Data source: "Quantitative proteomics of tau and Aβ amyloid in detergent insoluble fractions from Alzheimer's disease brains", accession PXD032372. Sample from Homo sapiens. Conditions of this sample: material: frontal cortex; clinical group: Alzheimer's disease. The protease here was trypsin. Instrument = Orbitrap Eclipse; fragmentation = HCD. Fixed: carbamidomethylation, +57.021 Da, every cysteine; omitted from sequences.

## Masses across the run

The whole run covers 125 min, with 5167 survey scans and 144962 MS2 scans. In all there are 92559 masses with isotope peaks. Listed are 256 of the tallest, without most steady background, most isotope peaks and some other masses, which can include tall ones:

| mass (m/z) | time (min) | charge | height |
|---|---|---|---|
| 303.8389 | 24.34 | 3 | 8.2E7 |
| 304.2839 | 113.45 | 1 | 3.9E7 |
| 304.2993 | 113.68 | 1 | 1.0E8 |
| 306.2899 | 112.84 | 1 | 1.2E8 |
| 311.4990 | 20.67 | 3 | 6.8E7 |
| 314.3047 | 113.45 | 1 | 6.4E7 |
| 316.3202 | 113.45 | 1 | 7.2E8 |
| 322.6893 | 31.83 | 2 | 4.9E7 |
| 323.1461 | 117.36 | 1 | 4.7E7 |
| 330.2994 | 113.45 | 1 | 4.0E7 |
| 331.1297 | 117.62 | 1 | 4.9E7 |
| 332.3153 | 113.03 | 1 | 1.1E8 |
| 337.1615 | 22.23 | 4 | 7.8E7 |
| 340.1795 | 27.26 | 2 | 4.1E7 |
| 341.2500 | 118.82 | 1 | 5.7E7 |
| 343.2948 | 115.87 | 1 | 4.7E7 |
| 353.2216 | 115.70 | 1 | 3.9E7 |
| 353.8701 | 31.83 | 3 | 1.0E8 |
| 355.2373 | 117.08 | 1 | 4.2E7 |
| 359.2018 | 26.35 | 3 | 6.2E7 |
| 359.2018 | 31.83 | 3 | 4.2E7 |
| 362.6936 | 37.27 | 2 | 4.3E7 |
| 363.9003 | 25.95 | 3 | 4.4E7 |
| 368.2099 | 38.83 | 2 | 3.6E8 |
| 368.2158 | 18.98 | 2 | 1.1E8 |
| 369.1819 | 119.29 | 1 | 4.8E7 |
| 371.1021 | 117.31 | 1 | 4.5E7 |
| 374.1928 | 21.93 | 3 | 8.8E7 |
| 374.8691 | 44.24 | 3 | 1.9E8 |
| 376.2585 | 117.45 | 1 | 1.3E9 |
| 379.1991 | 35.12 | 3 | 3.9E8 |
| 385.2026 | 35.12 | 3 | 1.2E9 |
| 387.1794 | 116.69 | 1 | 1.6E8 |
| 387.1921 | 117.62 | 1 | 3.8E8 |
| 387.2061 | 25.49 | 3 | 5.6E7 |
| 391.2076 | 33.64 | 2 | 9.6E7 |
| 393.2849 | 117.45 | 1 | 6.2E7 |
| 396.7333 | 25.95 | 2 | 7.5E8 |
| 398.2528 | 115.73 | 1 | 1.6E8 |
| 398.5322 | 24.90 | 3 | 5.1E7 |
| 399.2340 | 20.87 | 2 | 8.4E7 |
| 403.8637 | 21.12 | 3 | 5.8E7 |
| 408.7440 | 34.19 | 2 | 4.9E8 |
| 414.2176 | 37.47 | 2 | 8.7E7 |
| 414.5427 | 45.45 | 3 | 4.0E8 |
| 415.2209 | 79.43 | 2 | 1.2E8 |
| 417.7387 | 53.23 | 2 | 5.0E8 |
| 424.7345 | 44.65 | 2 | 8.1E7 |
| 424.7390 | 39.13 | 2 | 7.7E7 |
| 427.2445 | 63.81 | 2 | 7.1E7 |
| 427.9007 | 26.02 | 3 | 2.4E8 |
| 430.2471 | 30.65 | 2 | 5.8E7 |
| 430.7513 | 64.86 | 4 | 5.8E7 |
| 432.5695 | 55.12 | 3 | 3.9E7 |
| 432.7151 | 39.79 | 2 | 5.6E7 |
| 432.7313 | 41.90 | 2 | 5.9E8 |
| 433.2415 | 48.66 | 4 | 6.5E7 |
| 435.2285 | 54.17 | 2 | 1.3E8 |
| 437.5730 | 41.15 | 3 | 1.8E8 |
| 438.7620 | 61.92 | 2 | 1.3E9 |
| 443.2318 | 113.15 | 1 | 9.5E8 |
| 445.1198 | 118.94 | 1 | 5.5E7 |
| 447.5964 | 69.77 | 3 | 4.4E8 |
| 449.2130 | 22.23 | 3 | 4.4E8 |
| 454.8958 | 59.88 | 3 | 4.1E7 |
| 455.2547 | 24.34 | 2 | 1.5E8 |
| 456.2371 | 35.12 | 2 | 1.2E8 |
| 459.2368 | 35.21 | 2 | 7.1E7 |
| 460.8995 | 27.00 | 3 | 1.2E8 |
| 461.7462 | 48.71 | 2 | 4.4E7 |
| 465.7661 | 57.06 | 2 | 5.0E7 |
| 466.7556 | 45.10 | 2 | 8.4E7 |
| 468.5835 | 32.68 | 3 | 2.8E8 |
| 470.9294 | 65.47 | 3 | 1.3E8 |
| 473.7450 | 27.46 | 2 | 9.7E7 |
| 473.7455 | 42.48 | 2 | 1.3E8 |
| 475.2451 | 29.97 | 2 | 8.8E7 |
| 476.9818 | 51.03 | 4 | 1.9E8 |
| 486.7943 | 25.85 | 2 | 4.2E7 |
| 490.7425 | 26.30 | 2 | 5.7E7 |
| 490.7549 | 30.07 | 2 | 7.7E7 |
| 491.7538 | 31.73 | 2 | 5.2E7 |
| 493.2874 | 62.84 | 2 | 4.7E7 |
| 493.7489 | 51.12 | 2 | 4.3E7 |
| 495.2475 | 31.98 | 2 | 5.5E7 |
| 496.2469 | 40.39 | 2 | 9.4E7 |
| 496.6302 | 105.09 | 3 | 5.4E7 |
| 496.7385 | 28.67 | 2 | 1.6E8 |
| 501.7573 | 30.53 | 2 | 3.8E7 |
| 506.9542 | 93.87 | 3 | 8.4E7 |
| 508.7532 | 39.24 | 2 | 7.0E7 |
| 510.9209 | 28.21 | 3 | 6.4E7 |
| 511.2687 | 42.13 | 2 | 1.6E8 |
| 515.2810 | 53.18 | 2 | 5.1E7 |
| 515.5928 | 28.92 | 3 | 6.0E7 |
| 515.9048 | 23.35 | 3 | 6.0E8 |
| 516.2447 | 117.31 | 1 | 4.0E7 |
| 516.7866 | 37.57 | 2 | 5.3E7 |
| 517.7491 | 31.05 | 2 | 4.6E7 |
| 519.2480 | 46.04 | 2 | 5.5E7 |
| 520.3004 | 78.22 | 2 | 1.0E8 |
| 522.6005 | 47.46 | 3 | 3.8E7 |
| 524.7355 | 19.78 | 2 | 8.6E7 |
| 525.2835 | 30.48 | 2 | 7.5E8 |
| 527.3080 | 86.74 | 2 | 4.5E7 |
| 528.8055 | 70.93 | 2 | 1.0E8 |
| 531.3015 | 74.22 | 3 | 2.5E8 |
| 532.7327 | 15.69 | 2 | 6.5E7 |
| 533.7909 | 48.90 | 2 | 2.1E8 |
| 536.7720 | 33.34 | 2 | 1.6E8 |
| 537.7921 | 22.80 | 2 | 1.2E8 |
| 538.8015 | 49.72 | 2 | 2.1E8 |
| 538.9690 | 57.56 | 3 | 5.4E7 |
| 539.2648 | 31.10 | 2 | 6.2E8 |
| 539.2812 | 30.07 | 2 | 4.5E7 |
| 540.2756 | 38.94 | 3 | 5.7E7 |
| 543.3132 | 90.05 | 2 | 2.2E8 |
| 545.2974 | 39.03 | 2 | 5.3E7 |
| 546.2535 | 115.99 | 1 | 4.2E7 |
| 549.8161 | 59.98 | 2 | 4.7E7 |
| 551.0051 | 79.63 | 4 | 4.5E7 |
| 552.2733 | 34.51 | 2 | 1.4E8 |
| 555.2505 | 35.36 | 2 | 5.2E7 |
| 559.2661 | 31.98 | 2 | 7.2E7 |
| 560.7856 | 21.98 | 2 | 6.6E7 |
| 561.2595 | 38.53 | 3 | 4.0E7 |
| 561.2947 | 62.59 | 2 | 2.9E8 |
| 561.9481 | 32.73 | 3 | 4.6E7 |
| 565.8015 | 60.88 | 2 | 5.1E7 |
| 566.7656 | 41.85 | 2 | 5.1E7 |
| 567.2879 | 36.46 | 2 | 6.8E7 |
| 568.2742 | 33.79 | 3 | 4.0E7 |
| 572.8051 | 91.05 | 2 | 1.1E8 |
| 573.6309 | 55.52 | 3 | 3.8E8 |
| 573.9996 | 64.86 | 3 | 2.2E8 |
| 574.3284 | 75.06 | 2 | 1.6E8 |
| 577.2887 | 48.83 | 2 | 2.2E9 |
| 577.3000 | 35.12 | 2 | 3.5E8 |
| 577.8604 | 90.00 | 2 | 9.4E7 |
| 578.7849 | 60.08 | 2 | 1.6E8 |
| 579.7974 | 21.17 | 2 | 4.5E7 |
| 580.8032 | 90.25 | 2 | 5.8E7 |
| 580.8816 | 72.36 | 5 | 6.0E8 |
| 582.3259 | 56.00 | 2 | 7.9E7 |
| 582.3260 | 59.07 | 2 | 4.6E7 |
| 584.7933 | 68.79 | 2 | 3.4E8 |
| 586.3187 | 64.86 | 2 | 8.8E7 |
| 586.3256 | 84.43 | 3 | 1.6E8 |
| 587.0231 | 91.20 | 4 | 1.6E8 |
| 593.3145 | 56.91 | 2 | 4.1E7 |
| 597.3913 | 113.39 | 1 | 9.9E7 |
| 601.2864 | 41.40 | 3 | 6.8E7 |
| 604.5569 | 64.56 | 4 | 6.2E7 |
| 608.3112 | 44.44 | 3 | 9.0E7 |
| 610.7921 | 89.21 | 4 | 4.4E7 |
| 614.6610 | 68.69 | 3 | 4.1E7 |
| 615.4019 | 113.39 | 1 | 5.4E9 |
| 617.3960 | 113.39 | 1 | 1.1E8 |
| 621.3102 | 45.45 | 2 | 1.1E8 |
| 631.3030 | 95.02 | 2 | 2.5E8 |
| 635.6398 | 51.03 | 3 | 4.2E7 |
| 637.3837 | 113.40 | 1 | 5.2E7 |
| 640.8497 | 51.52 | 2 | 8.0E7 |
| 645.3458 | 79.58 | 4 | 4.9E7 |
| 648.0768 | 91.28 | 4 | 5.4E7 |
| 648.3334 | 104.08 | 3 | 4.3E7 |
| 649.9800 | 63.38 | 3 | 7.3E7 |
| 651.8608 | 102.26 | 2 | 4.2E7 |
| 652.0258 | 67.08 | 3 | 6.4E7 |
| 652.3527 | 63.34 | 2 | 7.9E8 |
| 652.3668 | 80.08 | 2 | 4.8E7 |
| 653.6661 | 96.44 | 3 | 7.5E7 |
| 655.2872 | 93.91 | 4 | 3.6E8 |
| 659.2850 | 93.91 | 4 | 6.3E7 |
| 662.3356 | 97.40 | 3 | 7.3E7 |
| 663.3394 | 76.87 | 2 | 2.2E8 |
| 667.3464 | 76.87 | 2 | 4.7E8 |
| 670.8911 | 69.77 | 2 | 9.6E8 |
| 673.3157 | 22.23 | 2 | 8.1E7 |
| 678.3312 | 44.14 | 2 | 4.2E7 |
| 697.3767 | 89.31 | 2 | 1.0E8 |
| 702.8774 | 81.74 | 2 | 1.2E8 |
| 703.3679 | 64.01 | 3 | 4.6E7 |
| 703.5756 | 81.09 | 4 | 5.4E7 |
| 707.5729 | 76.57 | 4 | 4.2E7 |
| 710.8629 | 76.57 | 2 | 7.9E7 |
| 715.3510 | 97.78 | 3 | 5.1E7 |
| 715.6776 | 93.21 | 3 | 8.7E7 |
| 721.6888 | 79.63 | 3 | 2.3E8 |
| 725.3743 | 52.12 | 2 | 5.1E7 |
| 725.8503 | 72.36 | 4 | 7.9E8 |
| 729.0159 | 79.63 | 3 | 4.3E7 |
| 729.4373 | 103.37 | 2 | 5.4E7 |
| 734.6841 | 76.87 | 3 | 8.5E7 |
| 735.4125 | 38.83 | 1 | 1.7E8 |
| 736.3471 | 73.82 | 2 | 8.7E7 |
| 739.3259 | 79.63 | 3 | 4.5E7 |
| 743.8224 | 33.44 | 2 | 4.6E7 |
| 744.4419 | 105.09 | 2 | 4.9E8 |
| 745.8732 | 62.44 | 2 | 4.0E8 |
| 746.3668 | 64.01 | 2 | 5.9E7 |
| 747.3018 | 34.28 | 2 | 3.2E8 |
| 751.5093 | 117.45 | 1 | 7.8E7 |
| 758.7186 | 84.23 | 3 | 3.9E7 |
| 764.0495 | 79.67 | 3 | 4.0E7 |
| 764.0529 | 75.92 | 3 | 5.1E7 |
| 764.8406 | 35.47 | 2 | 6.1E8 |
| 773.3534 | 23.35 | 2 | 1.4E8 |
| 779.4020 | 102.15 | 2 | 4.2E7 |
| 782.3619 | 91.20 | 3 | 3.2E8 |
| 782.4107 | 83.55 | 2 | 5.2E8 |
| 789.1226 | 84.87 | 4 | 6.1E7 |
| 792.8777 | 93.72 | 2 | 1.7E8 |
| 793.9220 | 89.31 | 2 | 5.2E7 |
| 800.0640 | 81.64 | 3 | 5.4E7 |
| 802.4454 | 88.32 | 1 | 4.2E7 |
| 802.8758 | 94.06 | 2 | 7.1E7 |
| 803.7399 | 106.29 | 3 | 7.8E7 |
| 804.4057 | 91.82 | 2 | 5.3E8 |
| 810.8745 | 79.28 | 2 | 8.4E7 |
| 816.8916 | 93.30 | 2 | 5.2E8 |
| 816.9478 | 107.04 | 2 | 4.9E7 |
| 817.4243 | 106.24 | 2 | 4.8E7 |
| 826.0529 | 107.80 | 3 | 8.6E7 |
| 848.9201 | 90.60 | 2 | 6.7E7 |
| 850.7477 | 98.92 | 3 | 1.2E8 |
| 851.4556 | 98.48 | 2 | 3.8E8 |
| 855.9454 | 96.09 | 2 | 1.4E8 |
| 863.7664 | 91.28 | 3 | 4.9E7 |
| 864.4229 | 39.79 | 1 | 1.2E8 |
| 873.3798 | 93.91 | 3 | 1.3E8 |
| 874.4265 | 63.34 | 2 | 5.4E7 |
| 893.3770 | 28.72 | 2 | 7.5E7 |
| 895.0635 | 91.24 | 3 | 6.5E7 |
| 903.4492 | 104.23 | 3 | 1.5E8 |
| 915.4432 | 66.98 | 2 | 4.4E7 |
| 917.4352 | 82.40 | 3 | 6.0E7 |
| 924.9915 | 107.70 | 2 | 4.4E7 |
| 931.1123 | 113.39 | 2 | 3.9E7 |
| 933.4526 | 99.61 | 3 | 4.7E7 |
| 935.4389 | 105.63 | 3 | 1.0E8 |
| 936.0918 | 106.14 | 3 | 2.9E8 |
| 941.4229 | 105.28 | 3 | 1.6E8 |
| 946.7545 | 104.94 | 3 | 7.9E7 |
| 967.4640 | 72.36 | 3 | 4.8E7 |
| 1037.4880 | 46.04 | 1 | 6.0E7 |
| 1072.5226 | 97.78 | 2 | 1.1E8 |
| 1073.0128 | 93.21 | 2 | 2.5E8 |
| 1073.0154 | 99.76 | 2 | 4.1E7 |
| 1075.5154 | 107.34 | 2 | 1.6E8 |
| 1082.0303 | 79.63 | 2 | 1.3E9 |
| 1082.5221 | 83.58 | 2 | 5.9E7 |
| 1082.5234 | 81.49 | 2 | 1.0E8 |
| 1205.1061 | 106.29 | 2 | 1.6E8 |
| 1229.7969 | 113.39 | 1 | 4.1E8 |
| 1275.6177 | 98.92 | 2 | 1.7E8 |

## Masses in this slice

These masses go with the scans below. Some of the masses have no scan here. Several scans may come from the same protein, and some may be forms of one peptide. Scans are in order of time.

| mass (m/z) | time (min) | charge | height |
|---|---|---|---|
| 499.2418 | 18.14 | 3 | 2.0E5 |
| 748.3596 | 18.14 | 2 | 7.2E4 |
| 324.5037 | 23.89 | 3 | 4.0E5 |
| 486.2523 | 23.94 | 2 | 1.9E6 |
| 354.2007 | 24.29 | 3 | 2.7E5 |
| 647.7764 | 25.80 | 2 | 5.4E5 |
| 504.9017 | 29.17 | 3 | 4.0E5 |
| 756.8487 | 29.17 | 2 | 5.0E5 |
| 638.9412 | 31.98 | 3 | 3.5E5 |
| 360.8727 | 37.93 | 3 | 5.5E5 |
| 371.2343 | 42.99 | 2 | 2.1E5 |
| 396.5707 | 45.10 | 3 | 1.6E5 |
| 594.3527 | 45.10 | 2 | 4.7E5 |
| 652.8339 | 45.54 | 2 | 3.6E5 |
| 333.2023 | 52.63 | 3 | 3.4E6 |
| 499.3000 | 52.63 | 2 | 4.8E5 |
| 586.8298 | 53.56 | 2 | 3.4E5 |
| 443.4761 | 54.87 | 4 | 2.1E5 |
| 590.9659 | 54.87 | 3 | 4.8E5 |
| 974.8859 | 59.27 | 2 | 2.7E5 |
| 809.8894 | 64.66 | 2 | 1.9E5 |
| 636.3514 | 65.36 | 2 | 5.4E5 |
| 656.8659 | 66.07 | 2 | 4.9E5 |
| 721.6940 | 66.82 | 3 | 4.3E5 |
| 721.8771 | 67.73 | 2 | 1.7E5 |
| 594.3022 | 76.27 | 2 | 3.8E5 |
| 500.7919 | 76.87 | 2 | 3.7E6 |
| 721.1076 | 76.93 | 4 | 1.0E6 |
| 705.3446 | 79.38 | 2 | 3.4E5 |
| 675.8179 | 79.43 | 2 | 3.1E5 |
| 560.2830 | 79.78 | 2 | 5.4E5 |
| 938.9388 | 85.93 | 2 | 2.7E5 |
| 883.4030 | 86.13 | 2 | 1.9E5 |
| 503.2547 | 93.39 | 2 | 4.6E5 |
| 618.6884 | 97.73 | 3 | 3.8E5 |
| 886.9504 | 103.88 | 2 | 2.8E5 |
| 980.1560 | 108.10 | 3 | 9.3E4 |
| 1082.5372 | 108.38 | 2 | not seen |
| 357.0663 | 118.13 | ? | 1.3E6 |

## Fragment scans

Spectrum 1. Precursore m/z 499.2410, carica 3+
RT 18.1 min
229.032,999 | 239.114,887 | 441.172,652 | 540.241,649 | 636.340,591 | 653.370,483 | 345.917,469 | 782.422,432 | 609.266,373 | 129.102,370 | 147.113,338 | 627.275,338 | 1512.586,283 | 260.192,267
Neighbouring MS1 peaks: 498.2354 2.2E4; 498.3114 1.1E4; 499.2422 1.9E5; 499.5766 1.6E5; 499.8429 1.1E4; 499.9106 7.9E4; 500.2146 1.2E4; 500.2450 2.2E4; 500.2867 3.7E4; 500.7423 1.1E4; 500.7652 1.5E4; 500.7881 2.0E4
Matched peaks:
147.113,y1
260.192,y2
653.370,y5
782.422,y6
239.114,b2
441.172,b4
540.241,b5
627.275,b6
129.102,y1-H2O
636.340,y5-NH3
609.266,b6-H2O
Hits:
1. THSDVSSEQQHLK: high
From: Glucocorticoid receptor (NR3C1, P04150)

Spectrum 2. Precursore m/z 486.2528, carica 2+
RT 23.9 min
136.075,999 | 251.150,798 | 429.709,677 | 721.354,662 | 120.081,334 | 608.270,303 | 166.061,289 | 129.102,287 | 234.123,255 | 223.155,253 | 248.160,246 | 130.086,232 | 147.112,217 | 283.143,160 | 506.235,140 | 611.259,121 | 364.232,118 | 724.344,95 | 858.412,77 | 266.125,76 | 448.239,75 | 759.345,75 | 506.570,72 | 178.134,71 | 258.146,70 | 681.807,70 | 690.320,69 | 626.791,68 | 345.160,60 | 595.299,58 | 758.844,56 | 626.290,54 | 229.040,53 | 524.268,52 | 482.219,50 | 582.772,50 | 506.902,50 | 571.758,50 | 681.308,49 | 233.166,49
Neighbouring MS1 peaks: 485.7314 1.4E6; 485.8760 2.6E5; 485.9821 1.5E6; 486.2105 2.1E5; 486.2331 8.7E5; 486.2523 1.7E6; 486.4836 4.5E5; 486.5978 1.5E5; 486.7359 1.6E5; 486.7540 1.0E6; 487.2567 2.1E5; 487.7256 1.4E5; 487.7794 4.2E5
Matched peaks:
147.112,y1
248.160,y2
448.239,y4
608.270,y5
721.354,y6
858.412,y7
429.709,y7²⁺
251.150,b2
364.232,b3
524.268,b4
595.299,b5
724.344,b6
129.102,y1-H2O
130.086,y1-NH3
223.155,a2
345.160,LCA internal
482.219,HLCA internal
Hits:
1. LHLCAETK: high
From: Pleckstrin homology domain-containing family B member 1 (PLEKHB1, Q9UF11)

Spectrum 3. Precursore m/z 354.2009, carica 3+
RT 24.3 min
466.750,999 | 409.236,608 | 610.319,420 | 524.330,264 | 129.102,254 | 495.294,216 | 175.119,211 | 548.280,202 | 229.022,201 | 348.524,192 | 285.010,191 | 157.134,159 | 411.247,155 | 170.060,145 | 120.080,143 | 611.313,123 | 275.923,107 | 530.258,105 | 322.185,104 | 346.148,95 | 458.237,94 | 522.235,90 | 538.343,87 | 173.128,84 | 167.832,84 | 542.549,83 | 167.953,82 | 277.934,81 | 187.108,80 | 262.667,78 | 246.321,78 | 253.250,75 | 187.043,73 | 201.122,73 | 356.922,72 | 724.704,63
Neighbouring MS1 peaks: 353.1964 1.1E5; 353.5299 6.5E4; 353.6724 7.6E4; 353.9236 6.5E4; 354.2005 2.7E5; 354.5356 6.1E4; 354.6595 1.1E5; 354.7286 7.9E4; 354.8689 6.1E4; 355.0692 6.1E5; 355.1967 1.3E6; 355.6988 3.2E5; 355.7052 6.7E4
Matched peaks:
175.119,y1
322.185,y2
548.280,y4
409.236,y6²⁺
466.750,y7²⁺
458.237,y7-NH3²⁺
348.524,parent-NH3³⁺
120.080,imm(F)
Hits:
1. KDIRPEFR: high
From: Nuclear factor 1 X-type (NFIX, Q14938)

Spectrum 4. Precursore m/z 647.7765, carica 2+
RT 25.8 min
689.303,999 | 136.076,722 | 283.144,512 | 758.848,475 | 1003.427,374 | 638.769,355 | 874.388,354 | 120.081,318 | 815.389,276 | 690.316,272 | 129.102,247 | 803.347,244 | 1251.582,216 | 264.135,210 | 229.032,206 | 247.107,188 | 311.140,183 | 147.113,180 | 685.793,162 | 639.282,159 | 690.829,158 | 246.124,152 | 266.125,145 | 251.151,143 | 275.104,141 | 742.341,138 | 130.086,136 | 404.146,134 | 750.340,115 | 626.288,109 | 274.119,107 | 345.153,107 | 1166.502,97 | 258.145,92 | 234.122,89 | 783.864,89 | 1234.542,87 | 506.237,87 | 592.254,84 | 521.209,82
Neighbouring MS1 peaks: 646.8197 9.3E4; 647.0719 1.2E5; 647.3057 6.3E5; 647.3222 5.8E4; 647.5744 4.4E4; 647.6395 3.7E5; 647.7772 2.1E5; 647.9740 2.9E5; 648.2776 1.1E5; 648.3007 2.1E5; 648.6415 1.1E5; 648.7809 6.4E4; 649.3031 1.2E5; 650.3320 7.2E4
Matched peaks:
521.209,y4
592.254,y5
689.303,y6
345.153,y6²⁺
803.347,y7
874.388,y8
1003.427,y9
1166.502,y10
274.119,b2-H2O
275.104,b2-NH3
404.146,b3-NH3
264.135,a2
638.769,parent-H2O²⁺
136.076,imm(Y)
Hits:
1. QYEANPACEGR: high
From: Ras-specific guanine nucleotide-releasing factor 2 (RASGRF2, O14827)

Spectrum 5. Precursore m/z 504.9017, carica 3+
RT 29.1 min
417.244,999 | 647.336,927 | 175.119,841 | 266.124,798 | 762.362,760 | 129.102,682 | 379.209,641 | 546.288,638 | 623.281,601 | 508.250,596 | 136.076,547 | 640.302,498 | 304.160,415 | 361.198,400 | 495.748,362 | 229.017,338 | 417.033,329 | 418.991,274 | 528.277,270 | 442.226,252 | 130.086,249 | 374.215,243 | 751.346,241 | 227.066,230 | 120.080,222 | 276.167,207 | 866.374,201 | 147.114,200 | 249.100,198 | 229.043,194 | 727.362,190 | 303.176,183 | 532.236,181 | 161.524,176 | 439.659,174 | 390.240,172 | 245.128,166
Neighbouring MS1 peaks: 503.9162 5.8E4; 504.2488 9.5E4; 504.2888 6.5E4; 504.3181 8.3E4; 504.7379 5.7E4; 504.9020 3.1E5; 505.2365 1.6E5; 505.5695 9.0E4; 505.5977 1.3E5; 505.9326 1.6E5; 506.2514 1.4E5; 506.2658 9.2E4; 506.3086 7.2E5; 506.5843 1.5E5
Matched peaks:
175.119,y1
304.160,y2
417.244,y3
546.288,y4
647.336,y5
762.362,y6
266.124,b2
379.209,b3
508.250,b4
623.281,b5
751.346,b6
866.374,b7
528.277,y4-H2O
249.100,b2-NH3
361.198,b3-H2O
Hits:
1. HQLEDQDTEIER: high
From: Ras-specific guanine nucleotide-releasing factor 2 (RASGRF2, O14827)

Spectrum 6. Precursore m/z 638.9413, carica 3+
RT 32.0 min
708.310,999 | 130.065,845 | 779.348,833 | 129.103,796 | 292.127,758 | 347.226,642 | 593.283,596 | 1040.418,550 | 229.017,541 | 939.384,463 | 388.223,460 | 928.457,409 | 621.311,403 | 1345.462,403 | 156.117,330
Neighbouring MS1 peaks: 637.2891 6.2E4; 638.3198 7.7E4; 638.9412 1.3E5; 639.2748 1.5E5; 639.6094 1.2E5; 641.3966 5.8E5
Matched peaks:
593.283,y5
708.310,y6
779.348,y7
939.384,y8
1040.418,y9
Hits:
1. KSPSSDSWTCADTSTER: fairly high
From: ADP-ribosylation factor GTPase-activating protein 1 (ARFGAP1, Q8N6T3)

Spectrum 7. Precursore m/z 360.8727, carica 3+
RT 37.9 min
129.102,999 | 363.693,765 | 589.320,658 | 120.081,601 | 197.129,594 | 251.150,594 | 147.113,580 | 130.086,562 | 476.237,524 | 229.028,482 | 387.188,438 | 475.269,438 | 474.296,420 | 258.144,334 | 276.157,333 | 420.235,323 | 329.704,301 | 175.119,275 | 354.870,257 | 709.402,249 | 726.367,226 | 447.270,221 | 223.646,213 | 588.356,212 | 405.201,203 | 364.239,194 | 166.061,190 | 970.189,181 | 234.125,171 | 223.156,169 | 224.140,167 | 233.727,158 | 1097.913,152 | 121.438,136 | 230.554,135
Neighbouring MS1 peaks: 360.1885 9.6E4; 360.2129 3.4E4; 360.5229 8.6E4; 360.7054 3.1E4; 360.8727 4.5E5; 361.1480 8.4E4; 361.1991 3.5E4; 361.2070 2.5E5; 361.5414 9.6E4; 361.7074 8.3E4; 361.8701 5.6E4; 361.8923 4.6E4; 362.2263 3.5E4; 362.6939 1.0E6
Matched peaks:
147.113,y1
276.157,y2
405.201,y3
476.237,y4
589.320,y5
363.693,y6²⁺
420.235,y7²⁺
129.102,y1-H2O
130.086,y1-NH3
258.144,y2-H2O
387.188,y3-H2O
224.140,b2-H2O
475.269,b4-NH3
588.356,b5-NH3
329.704,b6-H2O²⁺
354.870,parent-H2O³⁺
223.156,LH-CO internal
251.150,LH internal
Hits:
1. QLLHLAEEK: high
From: Vigilin (HDLBP, Q00341)

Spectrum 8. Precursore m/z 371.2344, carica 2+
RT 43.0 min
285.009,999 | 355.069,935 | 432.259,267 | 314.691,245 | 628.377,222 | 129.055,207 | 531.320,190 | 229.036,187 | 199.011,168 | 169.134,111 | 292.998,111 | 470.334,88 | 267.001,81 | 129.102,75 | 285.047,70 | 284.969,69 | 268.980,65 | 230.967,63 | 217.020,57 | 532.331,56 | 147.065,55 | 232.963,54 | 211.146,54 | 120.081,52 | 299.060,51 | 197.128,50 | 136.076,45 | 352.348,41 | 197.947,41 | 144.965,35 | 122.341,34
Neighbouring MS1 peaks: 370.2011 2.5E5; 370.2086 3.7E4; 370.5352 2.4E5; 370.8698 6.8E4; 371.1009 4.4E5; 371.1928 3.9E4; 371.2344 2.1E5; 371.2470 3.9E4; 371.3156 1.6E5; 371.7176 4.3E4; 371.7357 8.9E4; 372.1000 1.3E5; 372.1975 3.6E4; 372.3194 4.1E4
Matched peaks:
432.259,y4
531.320,y5
628.377,y6
314.691,y6²⁺
211.146,b2
Hits:
1. IPVSLGR: low
From: Transcription factor Gibbin (AHDC1, Q5TGY3), if the peptide is right

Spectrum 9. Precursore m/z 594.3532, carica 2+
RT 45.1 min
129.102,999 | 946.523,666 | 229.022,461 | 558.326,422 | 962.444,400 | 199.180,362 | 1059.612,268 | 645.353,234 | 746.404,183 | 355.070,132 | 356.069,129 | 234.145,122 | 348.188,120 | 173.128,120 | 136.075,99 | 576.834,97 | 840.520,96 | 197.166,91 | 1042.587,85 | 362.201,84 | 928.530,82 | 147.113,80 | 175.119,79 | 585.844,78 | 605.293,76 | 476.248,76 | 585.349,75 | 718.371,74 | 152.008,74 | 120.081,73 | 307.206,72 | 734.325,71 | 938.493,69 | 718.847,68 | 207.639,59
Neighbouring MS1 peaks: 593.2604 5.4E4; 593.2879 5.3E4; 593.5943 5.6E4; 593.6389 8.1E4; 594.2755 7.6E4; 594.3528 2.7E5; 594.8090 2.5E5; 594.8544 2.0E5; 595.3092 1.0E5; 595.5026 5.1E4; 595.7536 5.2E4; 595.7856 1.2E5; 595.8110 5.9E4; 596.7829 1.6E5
Matched peaks:
147.113,y1
234.145,y2
348.188,y3
558.326,y5
645.353,y6
746.404,y7
946.523,y9
1059.612,y10
840.520,b8
129.102,y1-H2O
1042.587,y10-NH3
585.349,parent-H2O²⁺
585.844,parent-NH3²⁺
Hits:
1. KLSLTSPLNSK: high
From: Ras-specific guanine nucleotide-releasing factor 2 (RASGRF2, O14827)
Further peaks fit a co-eluting peptide: LIDELENSQK (2+, m/z 594.81): y3 362.201, y4 476.248, y5 605.293, y6 718.371, y8 962.444

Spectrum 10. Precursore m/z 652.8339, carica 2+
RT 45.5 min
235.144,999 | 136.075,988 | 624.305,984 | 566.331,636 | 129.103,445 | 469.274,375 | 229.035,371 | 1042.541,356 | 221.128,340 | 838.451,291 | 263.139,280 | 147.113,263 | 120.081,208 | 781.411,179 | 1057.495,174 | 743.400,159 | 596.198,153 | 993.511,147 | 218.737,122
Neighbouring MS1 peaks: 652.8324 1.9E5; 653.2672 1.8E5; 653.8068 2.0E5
Matched peaks:
147.113,y1
469.274,y4
566.331,y5
781.411,y7
838.451,y8
1042.541,y10
263.139,b2
129.103,y1-H2O
235.144,a2
120.081,imm(F)
136.075,imm(Y)
Hits:
1. YVGFGNTPPPQK: high
From: ADP-ribosylation factor GTPase-activating protein 1 (ARFGAP1, Q8N6T3)

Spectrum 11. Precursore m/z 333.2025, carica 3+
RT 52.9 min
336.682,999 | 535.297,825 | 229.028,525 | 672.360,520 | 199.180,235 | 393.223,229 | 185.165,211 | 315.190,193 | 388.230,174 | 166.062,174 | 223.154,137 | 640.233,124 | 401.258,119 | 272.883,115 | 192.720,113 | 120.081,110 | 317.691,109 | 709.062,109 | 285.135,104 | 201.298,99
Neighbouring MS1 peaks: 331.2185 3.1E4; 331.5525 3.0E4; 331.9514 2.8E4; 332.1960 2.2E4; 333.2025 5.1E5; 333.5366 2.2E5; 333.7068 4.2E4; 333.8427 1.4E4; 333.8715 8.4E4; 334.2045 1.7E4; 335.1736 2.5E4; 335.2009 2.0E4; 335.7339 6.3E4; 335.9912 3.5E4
Matched peaks:
388.230,y3
535.297,y4
672.360,y5
336.682,y5²⁺
393.223,y6²⁺
185.165,a2
285.135,HF internal
120.081,imm(F)
Hits:
1. VLIHFNVR: high
From: Pleckstrin homology domain-containing family B member 1 (PLEKHB1, Q9UF11)

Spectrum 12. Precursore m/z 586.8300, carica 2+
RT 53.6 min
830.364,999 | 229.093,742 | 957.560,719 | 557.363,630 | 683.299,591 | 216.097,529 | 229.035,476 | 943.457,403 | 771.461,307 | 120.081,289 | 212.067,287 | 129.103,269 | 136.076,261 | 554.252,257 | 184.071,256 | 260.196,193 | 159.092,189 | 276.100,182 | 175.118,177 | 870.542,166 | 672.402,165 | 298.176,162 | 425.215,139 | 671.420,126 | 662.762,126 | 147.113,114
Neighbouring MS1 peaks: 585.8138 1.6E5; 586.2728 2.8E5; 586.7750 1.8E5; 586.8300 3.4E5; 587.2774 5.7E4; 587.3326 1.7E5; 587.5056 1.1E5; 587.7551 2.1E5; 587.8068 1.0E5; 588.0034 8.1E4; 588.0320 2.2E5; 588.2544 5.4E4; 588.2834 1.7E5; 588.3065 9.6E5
Matched peaks:
147.113,y1
260.196,y2
557.363,y5
672.402,y6
771.461,y7
870.542,y8
957.560,y9
216.097,b2
129.103,y1-H2O
298.176,PTV internal
Hits:
1. SQSVVDPTVLK: high
From: Clavesin-2 (CLVS2, Q5SYC1)
Further peaks fit a co-eluting peptide: NNIFEESYR (2+, m/z 586.27): y1 175.118, b2 229.093, y3 425.215, y4 554.252, y5 683.299, y6 830.364, y7 943.457

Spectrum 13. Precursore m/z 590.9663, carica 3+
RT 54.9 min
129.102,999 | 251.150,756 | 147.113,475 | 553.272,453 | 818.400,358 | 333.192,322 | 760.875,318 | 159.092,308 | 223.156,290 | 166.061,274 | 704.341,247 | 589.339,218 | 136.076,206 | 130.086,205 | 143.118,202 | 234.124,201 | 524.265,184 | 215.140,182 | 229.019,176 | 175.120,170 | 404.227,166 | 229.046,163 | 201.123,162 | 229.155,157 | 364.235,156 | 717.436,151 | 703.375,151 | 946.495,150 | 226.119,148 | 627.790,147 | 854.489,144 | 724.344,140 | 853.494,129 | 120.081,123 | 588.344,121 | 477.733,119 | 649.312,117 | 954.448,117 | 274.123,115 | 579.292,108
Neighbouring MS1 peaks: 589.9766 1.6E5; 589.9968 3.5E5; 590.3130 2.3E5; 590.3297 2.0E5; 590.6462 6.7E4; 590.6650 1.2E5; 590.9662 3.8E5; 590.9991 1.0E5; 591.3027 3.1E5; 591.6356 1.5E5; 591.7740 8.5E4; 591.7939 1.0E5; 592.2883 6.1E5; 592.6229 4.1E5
Compared with scan 2, the neutral mass is about 799.39 Da heavier. Shared peaks include scan 2's b2, b3, b4, b6 and y1.
Matched peaks:
147.113,y1
333.192,y2
404.227,y3
588.344,y5
703.375,y6
818.400,y7
946.495,y8
704.341,y12²⁺
760.875,y13²⁺
553.272,y14³⁺
251.150,b2
364.235,b3
524.265,b4
724.344,b6
627.790,b11²⁺
129.102,y1-H2O
130.086,y1-NH3
223.156,a2
274.123,LC internal
159.092,imm(W)
Hits:
1. LHLCAETKDDALAWK: high
From: Pleckstrin homology domain-containing family B member 1 (PLEKHB1, Q9UF11)

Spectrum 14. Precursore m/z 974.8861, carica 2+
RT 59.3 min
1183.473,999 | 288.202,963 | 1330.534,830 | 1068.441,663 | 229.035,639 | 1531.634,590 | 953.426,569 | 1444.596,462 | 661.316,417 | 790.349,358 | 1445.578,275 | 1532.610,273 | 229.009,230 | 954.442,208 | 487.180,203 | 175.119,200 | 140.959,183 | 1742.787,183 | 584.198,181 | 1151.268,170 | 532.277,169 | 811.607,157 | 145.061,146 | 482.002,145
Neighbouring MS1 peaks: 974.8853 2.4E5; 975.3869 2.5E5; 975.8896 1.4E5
Matched peaks:
175.119,y1
288.202,y2
532.277,y4
661.316,y5
790.349,y6
953.426,y7
1068.441,y8
1183.473,y9
1330.534,y10
1444.596,y11
1531.634,y12
145.061,b2
487.180,b6-H2O
Hits:
1. GSGDTSNFDDYEEEDIR: high
From: cAMP-dependent protein kinase catalytic subunit beta (PRKACB, P22694)

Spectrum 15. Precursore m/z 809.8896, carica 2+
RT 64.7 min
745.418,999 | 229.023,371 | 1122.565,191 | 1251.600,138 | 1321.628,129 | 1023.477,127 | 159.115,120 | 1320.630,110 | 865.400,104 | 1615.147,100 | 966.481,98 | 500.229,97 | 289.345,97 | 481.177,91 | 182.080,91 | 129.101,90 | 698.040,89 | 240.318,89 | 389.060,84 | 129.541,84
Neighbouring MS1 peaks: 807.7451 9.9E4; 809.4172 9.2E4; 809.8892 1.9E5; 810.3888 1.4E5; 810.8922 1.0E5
Matched peaks:
182.080,y1
865.400,b9
966.481,b10
1023.477,b11
1122.565,b12
1251.600,b13
1320.630,b14-H2O
1321.628,b14-NH3
Hits:
1. GGLDVTHGQTGVESVY: fairly high
From: Rap1 GTPase-activating protein 2 (RAP1GAP2, Q684P5)

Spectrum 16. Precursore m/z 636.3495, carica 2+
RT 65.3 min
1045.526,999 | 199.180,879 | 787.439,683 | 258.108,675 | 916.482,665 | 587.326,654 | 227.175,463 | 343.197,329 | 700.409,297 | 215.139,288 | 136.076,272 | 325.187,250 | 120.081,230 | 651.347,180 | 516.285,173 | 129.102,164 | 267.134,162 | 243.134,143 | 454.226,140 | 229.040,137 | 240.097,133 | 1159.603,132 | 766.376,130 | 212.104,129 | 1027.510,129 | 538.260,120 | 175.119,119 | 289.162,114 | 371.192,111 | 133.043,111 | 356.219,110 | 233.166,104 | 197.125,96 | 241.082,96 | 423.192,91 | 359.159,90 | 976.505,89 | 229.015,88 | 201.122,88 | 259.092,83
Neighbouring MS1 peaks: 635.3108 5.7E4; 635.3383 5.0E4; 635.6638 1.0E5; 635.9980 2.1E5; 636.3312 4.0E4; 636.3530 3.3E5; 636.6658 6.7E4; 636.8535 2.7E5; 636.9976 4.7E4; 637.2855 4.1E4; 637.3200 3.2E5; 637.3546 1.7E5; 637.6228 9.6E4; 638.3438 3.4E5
Matched peaks:
175.119,y1
289.162,y2
516.285,y4
587.326,y5
700.409,y6
787.439,y7
916.482,y8
1045.526,y9
227.175,b2
356.219,b3
1027.510,y9-H2O
199.180,a2
201.122,SI internal
215.139,LE-CO internal
241.082,EE-H2O internal
243.134,LE internal
259.092,EE internal
Hits:
1. LLEESIANLNR: high
From: Glucocorticoid receptor (NR3C1, P04150)

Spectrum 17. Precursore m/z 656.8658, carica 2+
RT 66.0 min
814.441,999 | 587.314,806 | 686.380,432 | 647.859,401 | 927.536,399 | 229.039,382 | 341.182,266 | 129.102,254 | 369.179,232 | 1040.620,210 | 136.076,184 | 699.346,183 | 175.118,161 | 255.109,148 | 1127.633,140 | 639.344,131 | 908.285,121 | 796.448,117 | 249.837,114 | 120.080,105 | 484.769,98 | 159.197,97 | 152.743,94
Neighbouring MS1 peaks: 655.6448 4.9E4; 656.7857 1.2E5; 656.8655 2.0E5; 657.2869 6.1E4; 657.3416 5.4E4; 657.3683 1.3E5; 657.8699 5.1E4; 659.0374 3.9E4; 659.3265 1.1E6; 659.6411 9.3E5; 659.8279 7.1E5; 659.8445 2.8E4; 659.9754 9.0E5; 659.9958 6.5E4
Matched peaks:
175.118,y1
587.314,y5
686.380,y6
814.441,y7
927.536,y8
1040.620,y9
1127.633,y10
255.109,b3-H2O
369.179,b4-NH3
647.859,parent-H2O²⁺
Hits:
1. QGSLIQVPSVER: high
From: Ras-specific guanine nucleotide-releasing factor 2 (RASGRF2, O14827)

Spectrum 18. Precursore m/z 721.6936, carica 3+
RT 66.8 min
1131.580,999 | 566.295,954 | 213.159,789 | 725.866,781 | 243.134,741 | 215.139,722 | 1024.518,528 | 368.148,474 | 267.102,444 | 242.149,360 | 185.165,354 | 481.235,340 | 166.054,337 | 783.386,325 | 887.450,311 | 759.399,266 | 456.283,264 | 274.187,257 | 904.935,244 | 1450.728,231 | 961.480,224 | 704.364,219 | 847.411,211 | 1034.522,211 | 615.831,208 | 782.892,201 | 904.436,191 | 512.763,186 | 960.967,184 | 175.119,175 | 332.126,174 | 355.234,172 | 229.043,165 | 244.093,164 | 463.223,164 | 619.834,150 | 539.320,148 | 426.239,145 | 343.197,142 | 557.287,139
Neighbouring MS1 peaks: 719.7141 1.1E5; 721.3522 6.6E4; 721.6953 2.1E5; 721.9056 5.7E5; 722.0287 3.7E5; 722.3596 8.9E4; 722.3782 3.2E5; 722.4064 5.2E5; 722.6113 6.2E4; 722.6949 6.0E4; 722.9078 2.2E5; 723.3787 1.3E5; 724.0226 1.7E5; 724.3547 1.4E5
Matched peaks:
175.119,y1
274.187,y2
759.399,y6
887.450,y7
1024.518,y8
512.763,y8²⁺
619.834,y10²⁺
1450.728,y12
725.866,y12²⁺
782.892,y13²⁺
847.411,y14²⁺
904.436,y15²⁺
960.967,y16²⁺
243.134,b2
215.139,a2
904.935,y15²⁺ isotope
Hits:
1. LELNENPDTLHQDIQEVR: high
From: Clavesin-2 (CLVS2, Q5SYC1)

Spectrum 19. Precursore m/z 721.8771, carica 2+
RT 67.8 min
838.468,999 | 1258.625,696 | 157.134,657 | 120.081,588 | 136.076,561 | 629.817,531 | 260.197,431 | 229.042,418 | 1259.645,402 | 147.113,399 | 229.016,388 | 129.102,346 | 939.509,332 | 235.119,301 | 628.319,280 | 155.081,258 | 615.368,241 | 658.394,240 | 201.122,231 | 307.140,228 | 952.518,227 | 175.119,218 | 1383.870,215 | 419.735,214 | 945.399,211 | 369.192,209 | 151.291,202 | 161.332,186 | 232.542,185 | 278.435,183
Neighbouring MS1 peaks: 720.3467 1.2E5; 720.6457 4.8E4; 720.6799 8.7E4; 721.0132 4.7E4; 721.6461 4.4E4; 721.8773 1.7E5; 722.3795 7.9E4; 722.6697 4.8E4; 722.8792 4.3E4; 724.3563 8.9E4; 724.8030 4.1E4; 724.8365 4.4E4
Matched peaks: nothing assigned
Hits: no peptide assigned

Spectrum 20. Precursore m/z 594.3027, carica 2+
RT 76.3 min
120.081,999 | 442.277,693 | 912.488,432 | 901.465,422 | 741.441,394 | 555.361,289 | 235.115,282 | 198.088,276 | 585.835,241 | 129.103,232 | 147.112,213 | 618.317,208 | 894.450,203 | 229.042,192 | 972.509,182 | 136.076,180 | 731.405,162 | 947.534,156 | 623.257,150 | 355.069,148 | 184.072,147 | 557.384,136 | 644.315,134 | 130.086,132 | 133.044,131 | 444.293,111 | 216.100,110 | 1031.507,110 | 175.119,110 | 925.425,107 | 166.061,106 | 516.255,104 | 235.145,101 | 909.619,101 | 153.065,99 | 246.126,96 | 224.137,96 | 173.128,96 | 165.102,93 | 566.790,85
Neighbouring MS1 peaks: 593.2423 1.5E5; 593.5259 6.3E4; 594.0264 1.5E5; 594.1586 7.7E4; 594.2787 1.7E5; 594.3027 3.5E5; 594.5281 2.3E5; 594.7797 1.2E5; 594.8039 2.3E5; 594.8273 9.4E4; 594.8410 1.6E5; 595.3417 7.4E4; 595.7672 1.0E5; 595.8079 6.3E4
Matched peaks:
175.119,y1
442.277,y4
555.361,y5
741.441,y6
901.465,y7
972.509,y8
216.100,b3
198.088,b3-H2O
133.044,imm(C(cam))
Hits:
1. GSAACWLPLGR: high
From: Protein unc-13 homolog A (UNC13A, Q9UPW8)

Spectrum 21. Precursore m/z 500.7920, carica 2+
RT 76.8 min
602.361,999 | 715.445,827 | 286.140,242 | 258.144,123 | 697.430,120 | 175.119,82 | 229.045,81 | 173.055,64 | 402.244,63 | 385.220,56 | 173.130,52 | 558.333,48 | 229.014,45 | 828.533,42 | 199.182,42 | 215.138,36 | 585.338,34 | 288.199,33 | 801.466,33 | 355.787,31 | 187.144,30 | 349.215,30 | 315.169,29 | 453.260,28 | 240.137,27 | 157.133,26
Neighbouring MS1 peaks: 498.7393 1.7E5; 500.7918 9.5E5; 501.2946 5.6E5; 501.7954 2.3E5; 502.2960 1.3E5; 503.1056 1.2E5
Matched peaks:
175.119,y1
288.199,y2
402.244,y3
602.361,y5
715.445,y6
828.533,y7
173.055,b2
286.140,b3
385.220,y3-NH3
585.338,y5-NH3
697.430,y6-H2O
258.144,a3
187.144,LT-CO internal
215.138,LT internal
Hits:
1. DGLLTVNLR: high
From: Pleckstrin homology domain-containing family B member 1 (PLEKHB1, Q9UF11)

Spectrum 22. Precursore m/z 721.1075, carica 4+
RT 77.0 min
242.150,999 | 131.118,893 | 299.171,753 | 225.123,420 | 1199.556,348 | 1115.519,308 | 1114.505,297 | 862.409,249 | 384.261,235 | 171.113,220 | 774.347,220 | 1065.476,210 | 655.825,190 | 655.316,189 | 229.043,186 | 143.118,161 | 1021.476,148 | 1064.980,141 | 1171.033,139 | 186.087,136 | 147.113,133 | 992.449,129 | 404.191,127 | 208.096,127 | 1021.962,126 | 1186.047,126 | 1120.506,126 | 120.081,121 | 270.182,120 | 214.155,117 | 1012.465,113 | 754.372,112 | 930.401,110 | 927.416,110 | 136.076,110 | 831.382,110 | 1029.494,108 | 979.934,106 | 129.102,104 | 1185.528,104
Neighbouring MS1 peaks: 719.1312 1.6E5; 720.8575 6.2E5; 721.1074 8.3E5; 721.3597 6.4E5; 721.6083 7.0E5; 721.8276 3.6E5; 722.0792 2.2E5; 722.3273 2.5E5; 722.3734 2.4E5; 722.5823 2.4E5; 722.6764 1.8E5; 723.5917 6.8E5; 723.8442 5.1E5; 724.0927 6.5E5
Matched peaks: nothing assigned
Hits: unidentified

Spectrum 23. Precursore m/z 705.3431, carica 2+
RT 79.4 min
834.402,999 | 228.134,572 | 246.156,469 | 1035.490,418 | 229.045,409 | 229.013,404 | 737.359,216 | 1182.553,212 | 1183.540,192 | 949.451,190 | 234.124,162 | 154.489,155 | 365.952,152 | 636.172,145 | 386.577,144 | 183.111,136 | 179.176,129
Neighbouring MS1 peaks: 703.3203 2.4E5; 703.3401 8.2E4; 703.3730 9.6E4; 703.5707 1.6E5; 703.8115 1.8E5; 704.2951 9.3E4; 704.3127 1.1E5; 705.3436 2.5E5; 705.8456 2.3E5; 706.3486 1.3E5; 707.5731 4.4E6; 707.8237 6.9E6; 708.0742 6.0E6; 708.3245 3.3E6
Matched peaks:
246.156,y2
737.359,y7
834.402,y8
1035.490,y10
1182.553,y11
228.134,b2
Hits:
1. INFSNPFSAADAR: fairly high
From: Calcipressin-1 (RCAN1, P53805)

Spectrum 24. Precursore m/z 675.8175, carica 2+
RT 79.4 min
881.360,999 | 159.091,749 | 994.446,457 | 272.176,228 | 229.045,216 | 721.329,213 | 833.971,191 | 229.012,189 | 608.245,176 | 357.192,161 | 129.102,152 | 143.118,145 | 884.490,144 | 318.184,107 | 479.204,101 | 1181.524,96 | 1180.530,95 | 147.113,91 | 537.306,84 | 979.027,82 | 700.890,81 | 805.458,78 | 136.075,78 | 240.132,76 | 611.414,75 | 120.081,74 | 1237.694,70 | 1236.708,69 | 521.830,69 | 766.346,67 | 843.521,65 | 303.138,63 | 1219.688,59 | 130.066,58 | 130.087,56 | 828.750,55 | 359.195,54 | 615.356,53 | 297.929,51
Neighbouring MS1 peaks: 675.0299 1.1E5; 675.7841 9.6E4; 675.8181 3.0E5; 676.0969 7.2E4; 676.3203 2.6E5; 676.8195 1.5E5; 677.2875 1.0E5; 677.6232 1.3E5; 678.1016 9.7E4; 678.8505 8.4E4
Matched peaks:
479.204,y4
608.245,y5
721.329,y6
881.360,y7
994.446,y8
1180.530,y9
357.192,b3
143.118,a2
159.091,imm(W)
1181.524,y9 isotope
Hits:
1. GIWICLECSGR: high
From: ADP-ribosylation factor GTPase-activating protein 1 (ARFGAP1, Q8N6T3)

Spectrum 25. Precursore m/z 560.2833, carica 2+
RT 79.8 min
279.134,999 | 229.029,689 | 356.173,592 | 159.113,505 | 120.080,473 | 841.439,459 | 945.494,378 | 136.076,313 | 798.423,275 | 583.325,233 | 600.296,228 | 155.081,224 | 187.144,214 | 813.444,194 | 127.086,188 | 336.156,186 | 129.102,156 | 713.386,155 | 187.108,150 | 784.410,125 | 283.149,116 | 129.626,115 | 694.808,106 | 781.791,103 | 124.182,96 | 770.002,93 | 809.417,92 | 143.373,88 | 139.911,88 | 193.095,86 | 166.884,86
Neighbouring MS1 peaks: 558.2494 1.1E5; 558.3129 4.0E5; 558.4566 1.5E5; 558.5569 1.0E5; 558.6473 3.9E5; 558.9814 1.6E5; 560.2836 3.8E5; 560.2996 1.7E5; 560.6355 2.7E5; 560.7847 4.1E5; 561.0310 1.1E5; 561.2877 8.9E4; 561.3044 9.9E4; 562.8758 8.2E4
Matched peaks:
279.134,y2
336.156,y3
356.173,b3
600.296,b5
713.386,b6
784.410,b7
841.439,b8
813.444,a8
127.086,GP-CO internal
155.081,GP internal
583.325,PFIAGP internal
120.080,imm(F)
136.076,imm(Y)
Hits:
1. AFHPFIAGPY: high
From: Vigilin (HDLBP, Q00341)

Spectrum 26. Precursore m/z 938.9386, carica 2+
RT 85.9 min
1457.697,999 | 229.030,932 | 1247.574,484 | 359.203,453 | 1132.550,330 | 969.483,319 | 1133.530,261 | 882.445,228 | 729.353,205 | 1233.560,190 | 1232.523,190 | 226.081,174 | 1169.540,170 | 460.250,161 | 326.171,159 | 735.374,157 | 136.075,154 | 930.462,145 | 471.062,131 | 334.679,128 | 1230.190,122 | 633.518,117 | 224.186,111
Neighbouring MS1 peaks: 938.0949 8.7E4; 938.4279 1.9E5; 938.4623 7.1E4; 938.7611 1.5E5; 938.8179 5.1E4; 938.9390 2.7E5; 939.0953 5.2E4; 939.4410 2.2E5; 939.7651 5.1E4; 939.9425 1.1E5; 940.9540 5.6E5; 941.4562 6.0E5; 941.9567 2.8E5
Matched peaks:
359.203,y3
460.250,y4
735.374,y6
882.445,y7
969.483,y8
1132.550,y9
1247.574,y10
1457.697,y12
729.353,y12²⁺
326.171,PLD internal
136.075,imm(Y)
Hits:
1. ASSSSPLDYSFQFTPSR: high
From: Serine/threonine-protein kinase PAK 5 (PAK5, Q9P286)

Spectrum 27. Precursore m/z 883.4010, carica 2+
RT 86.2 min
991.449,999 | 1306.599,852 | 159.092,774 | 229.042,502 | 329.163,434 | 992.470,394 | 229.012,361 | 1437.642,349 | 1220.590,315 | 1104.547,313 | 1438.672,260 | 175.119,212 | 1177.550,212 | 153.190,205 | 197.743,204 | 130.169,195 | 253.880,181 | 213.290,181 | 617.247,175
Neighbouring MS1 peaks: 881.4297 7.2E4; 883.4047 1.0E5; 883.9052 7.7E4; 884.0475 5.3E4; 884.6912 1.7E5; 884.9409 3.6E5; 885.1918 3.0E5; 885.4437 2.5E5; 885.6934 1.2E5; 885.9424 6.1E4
Matched peaks:
175.119,y1
991.449,y8
1104.547,y9
1306.599,y11
1437.642,y12
329.163,b3
159.092,imm(W)
Hits:
1. AAWMSDISQCVDNIR: fairly high
From: Ras-specific guanine nucleotide-releasing factor 2 (RASGRF2, O14827)

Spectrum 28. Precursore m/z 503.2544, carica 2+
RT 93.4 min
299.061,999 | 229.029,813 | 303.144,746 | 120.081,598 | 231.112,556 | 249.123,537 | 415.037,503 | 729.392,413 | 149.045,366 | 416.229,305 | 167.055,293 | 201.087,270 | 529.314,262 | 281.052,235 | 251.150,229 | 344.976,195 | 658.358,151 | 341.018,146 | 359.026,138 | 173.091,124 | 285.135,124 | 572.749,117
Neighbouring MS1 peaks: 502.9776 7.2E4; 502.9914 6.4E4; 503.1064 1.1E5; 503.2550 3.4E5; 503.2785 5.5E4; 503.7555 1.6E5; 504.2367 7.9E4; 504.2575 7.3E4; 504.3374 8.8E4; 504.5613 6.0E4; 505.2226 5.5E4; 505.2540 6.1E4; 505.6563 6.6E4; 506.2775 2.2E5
Matched peaks:
303.144,y2
416.229,y3
529.314,y4
658.358,y5
729.392,y6
285.135,y2-H2O
249.123,a2
120.081,imm(F)
Hits:
1. EFAEILHF: high
From: CYFIP-related Rac1 interactor A (CYRIA, Q9H0Q0)

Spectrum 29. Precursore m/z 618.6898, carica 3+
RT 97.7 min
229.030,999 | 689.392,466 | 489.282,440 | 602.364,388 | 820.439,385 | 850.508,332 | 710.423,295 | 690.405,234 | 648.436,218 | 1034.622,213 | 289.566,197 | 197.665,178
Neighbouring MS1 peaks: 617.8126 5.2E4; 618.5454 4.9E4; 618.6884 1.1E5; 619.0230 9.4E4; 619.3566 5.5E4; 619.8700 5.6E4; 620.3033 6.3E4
Matched peaks:
489.282,y4
602.364,y5
689.392,y6
820.439,y7
648.436,b6
850.508,b8
1034.622,b10
Hits:
1. KPIPLVSDLAMSLVQSR: fairly high
From: Protein unc-13 homolog A (UNC13A, Q9UPW8)

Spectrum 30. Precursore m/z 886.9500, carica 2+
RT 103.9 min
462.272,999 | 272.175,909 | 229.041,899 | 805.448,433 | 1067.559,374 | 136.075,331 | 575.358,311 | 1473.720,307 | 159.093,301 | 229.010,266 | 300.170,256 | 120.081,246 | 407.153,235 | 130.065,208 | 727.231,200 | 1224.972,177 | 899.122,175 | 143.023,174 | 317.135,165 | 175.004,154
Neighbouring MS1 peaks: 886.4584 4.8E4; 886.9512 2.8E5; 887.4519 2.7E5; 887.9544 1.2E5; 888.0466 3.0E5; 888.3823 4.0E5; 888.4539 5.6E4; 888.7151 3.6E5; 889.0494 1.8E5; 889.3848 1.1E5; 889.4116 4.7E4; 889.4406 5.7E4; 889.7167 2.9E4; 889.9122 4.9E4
Matched peaks:
462.272,y4
575.358,y5
805.448,y7
1067.559,y9
1473.720,y12
300.170,b2
272.175,a2
407.153,YNE internal
120.081,imm(F)
136.075,imm(Y)
159.093,imm(W)
Hits:
1. WLYNEYVTELPAFK: fairly high
From: Protein unc-13 homolog A (UNC13A, Q9UPW8)

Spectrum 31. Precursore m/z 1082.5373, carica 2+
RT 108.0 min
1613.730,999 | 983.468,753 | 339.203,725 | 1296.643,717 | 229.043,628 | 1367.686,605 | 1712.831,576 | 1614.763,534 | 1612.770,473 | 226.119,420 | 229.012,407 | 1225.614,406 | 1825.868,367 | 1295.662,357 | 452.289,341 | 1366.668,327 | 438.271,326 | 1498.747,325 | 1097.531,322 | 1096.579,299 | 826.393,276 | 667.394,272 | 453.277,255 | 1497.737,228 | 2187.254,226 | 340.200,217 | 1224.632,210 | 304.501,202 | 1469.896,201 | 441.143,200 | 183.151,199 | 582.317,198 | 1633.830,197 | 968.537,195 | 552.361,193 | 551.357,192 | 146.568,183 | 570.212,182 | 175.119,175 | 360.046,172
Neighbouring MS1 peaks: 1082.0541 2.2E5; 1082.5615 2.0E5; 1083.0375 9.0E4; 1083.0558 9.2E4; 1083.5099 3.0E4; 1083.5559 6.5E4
Matched peaks:
175.119,y1
983.468,y9
1296.643,y12
1367.686,y13
1613.730,y15
1712.831,y16
1825.868,y17
339.203,b3
452.289,b4
551.357,b5
183.151,a2
226.119,PQ internal
438.271,PQLV internal
Hits:
1. LPQLVDMAAQ[+0.9840]IASGMAYVER: low
From: Proto-oncogene tyrosine-protein kinase Src (SRC, P12931), if the peptide is right

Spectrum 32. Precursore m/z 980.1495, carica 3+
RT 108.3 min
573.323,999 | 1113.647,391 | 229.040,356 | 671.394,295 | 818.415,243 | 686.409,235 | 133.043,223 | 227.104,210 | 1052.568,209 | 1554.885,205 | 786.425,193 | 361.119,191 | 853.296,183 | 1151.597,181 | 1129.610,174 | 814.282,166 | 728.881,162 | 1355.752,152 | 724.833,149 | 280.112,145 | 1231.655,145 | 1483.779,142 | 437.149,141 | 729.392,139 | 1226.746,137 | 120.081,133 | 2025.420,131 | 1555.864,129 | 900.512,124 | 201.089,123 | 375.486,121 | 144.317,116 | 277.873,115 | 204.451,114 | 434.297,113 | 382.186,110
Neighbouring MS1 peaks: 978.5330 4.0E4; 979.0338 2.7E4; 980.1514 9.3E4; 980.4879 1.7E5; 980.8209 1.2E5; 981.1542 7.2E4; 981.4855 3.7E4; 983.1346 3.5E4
Matched peaks:
671.394,y5
786.425,y6
1113.647,y9
1226.746,y10
1554.885,y13
1151.597,y20²⁺
201.089,b2
361.119,b3
437.149,ECF internal
120.081,imm(F)
133.043,imm(C(cam))
Hits:
1. AECFESLSAM[+15.9949]ELAEQITLLDHVIFR: fairly high
From: Ras-specific guanine nucleotide-releasing factor 2 (RASGRF2, O14827)

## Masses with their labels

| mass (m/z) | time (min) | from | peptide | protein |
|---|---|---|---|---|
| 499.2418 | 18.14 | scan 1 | THSDVSSEQQHLK | NR3C1 |
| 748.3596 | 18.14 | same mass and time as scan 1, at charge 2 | THSDVSSEQQHLK | NR3C1 |
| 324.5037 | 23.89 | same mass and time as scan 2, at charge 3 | LHLCAETK | PLEKHB1 |
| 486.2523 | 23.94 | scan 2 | LHLCAETK | PLEKHB1 |
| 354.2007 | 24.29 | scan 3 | KDIRPEFR | NFIX |
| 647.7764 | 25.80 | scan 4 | QYEANPACEGR | RASGRF2 |
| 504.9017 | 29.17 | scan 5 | HQLEDQDTEIER | RASGRF2 |
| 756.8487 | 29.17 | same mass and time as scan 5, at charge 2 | HQLEDQDTEIER | RASGRF2 |
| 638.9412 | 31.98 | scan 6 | KSPSSDSWTCADTSTER | ARFGAP1 |
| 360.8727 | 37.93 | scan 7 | QLLHLAEEK | HDLBP |
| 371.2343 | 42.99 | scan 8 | IPVSLGR (only a guess) | AHDC1, if the peptide is right |
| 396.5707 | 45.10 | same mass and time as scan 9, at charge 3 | KLSLTSPLNSK | RASGRF2 |
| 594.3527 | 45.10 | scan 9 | KLSLTSPLNSK | RASGRF2 |
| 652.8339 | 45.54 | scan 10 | YVGFGNTPPPQK | ARFGAP1 |
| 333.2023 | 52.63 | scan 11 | VLIHFNVR | PLEKHB1 |
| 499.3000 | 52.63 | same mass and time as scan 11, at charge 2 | VLIHFNVR | PLEKHB1 |
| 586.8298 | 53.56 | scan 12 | SQSVVDPTVLK | CLVS2 |
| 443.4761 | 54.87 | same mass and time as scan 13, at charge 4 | LHLCAETKDDALAWK | PLEKHB1 |
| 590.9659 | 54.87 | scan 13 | LHLCAETKDDALAWK | PLEKHB1 |
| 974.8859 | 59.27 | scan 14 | GSGDTSNFDDYEEEDIR | PRKACB |
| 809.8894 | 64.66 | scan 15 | GGLDVTHGQTGVESVY | RAP1GAP2 |
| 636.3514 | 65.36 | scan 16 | LLEESIANLNR | NR3C1 |
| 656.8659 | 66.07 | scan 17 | QGSLIQVPSVER | RASGRF2 |
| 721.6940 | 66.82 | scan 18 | LELNENPDTLHQDIQEVR | CLVS2 |
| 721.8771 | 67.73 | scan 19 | no label | - |
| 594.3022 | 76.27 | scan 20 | GSAACWLPLGR | UNC13A |
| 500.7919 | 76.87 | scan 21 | DGLLTVNLR | PLEKHB1 |
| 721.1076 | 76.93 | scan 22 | no label | - |
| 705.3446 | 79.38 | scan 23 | INFSNPFSAADAR | RCAN1 |
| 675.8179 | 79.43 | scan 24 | GIWICLECSGR | ARFGAP1 |
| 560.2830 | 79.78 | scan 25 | AFHPFIAGPY | HDLBP |
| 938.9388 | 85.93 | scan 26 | ASSSSPLDYSFQFTPSR | PAK5 |
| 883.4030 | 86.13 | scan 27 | AAWMSDISQCVDNIR | RASGRF2 |
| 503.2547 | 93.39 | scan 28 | EFAEILHF | CYRIA |
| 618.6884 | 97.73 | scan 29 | KPIPLVSDLAMSLVQSR | UNC13A |
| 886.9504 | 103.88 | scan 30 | WLYNEYVTELPAFK | UNC13A |
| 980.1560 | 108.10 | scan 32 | AECFESLSAM[+15.9949]ELAEQITLLDHVIFR | RASGRF2 |
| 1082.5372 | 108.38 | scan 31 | LPQLVDMAAQ[+0.9840]IASGMAYVER (only a guess) | SRC, if the peptide is right |
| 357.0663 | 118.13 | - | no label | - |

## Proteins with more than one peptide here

- Scans 1 and 16: 2 peptides of Glucocorticoid receptor (NR3C1, P04150). These scans cover residues 121-131 and 159-171 of its 777 residues.
- Scans 2, 11, 13 and 21: 4 peptides of Pleckstrin homology domain-containing family B member 1 (PLEKHB1, Q9UF11). These scans cover residues 66-73, 93-101 and 106-120 of its 243 residues.
- Scans 4, 5, 9, 17, 27 and 32: 6 peptides of Ras-specific guanine nucleotide-releasing factor 2 (RASGRF2, O14827). These scans cover residues 166-177, 365-375, 463-474, 577-591, 744-754 and 995-1019 of its 1237 residues.
- Scans 6, 10 and 24: 3 peptides of ADP-ribosylation factor GTPase-activating protein 1 (ARFGAP1, Q8N6T3). These scans cover residues 38-48, 183-194 and 342-358 of its 406 residues.
- Scans 7 and 25: 2 peptides of Vigilin (HDLBP, Q00341). These scans cover residues 232-241 and 715-723 of its 1268 residues.
- Scans 12 and 18: 2 peptides of Clavesin-2 (CLVS2, Q5SYC1). These scans cover residues 18-35 and 300-310 of its 327 residues.
- Scans 20, 29 and 30: 3 peptides of Protein unc-13 homolog A (UNC13A, Q9UPW8). These scans cover residues 498-514, 1122-1135 and 1647-1657 of its 1703 residues.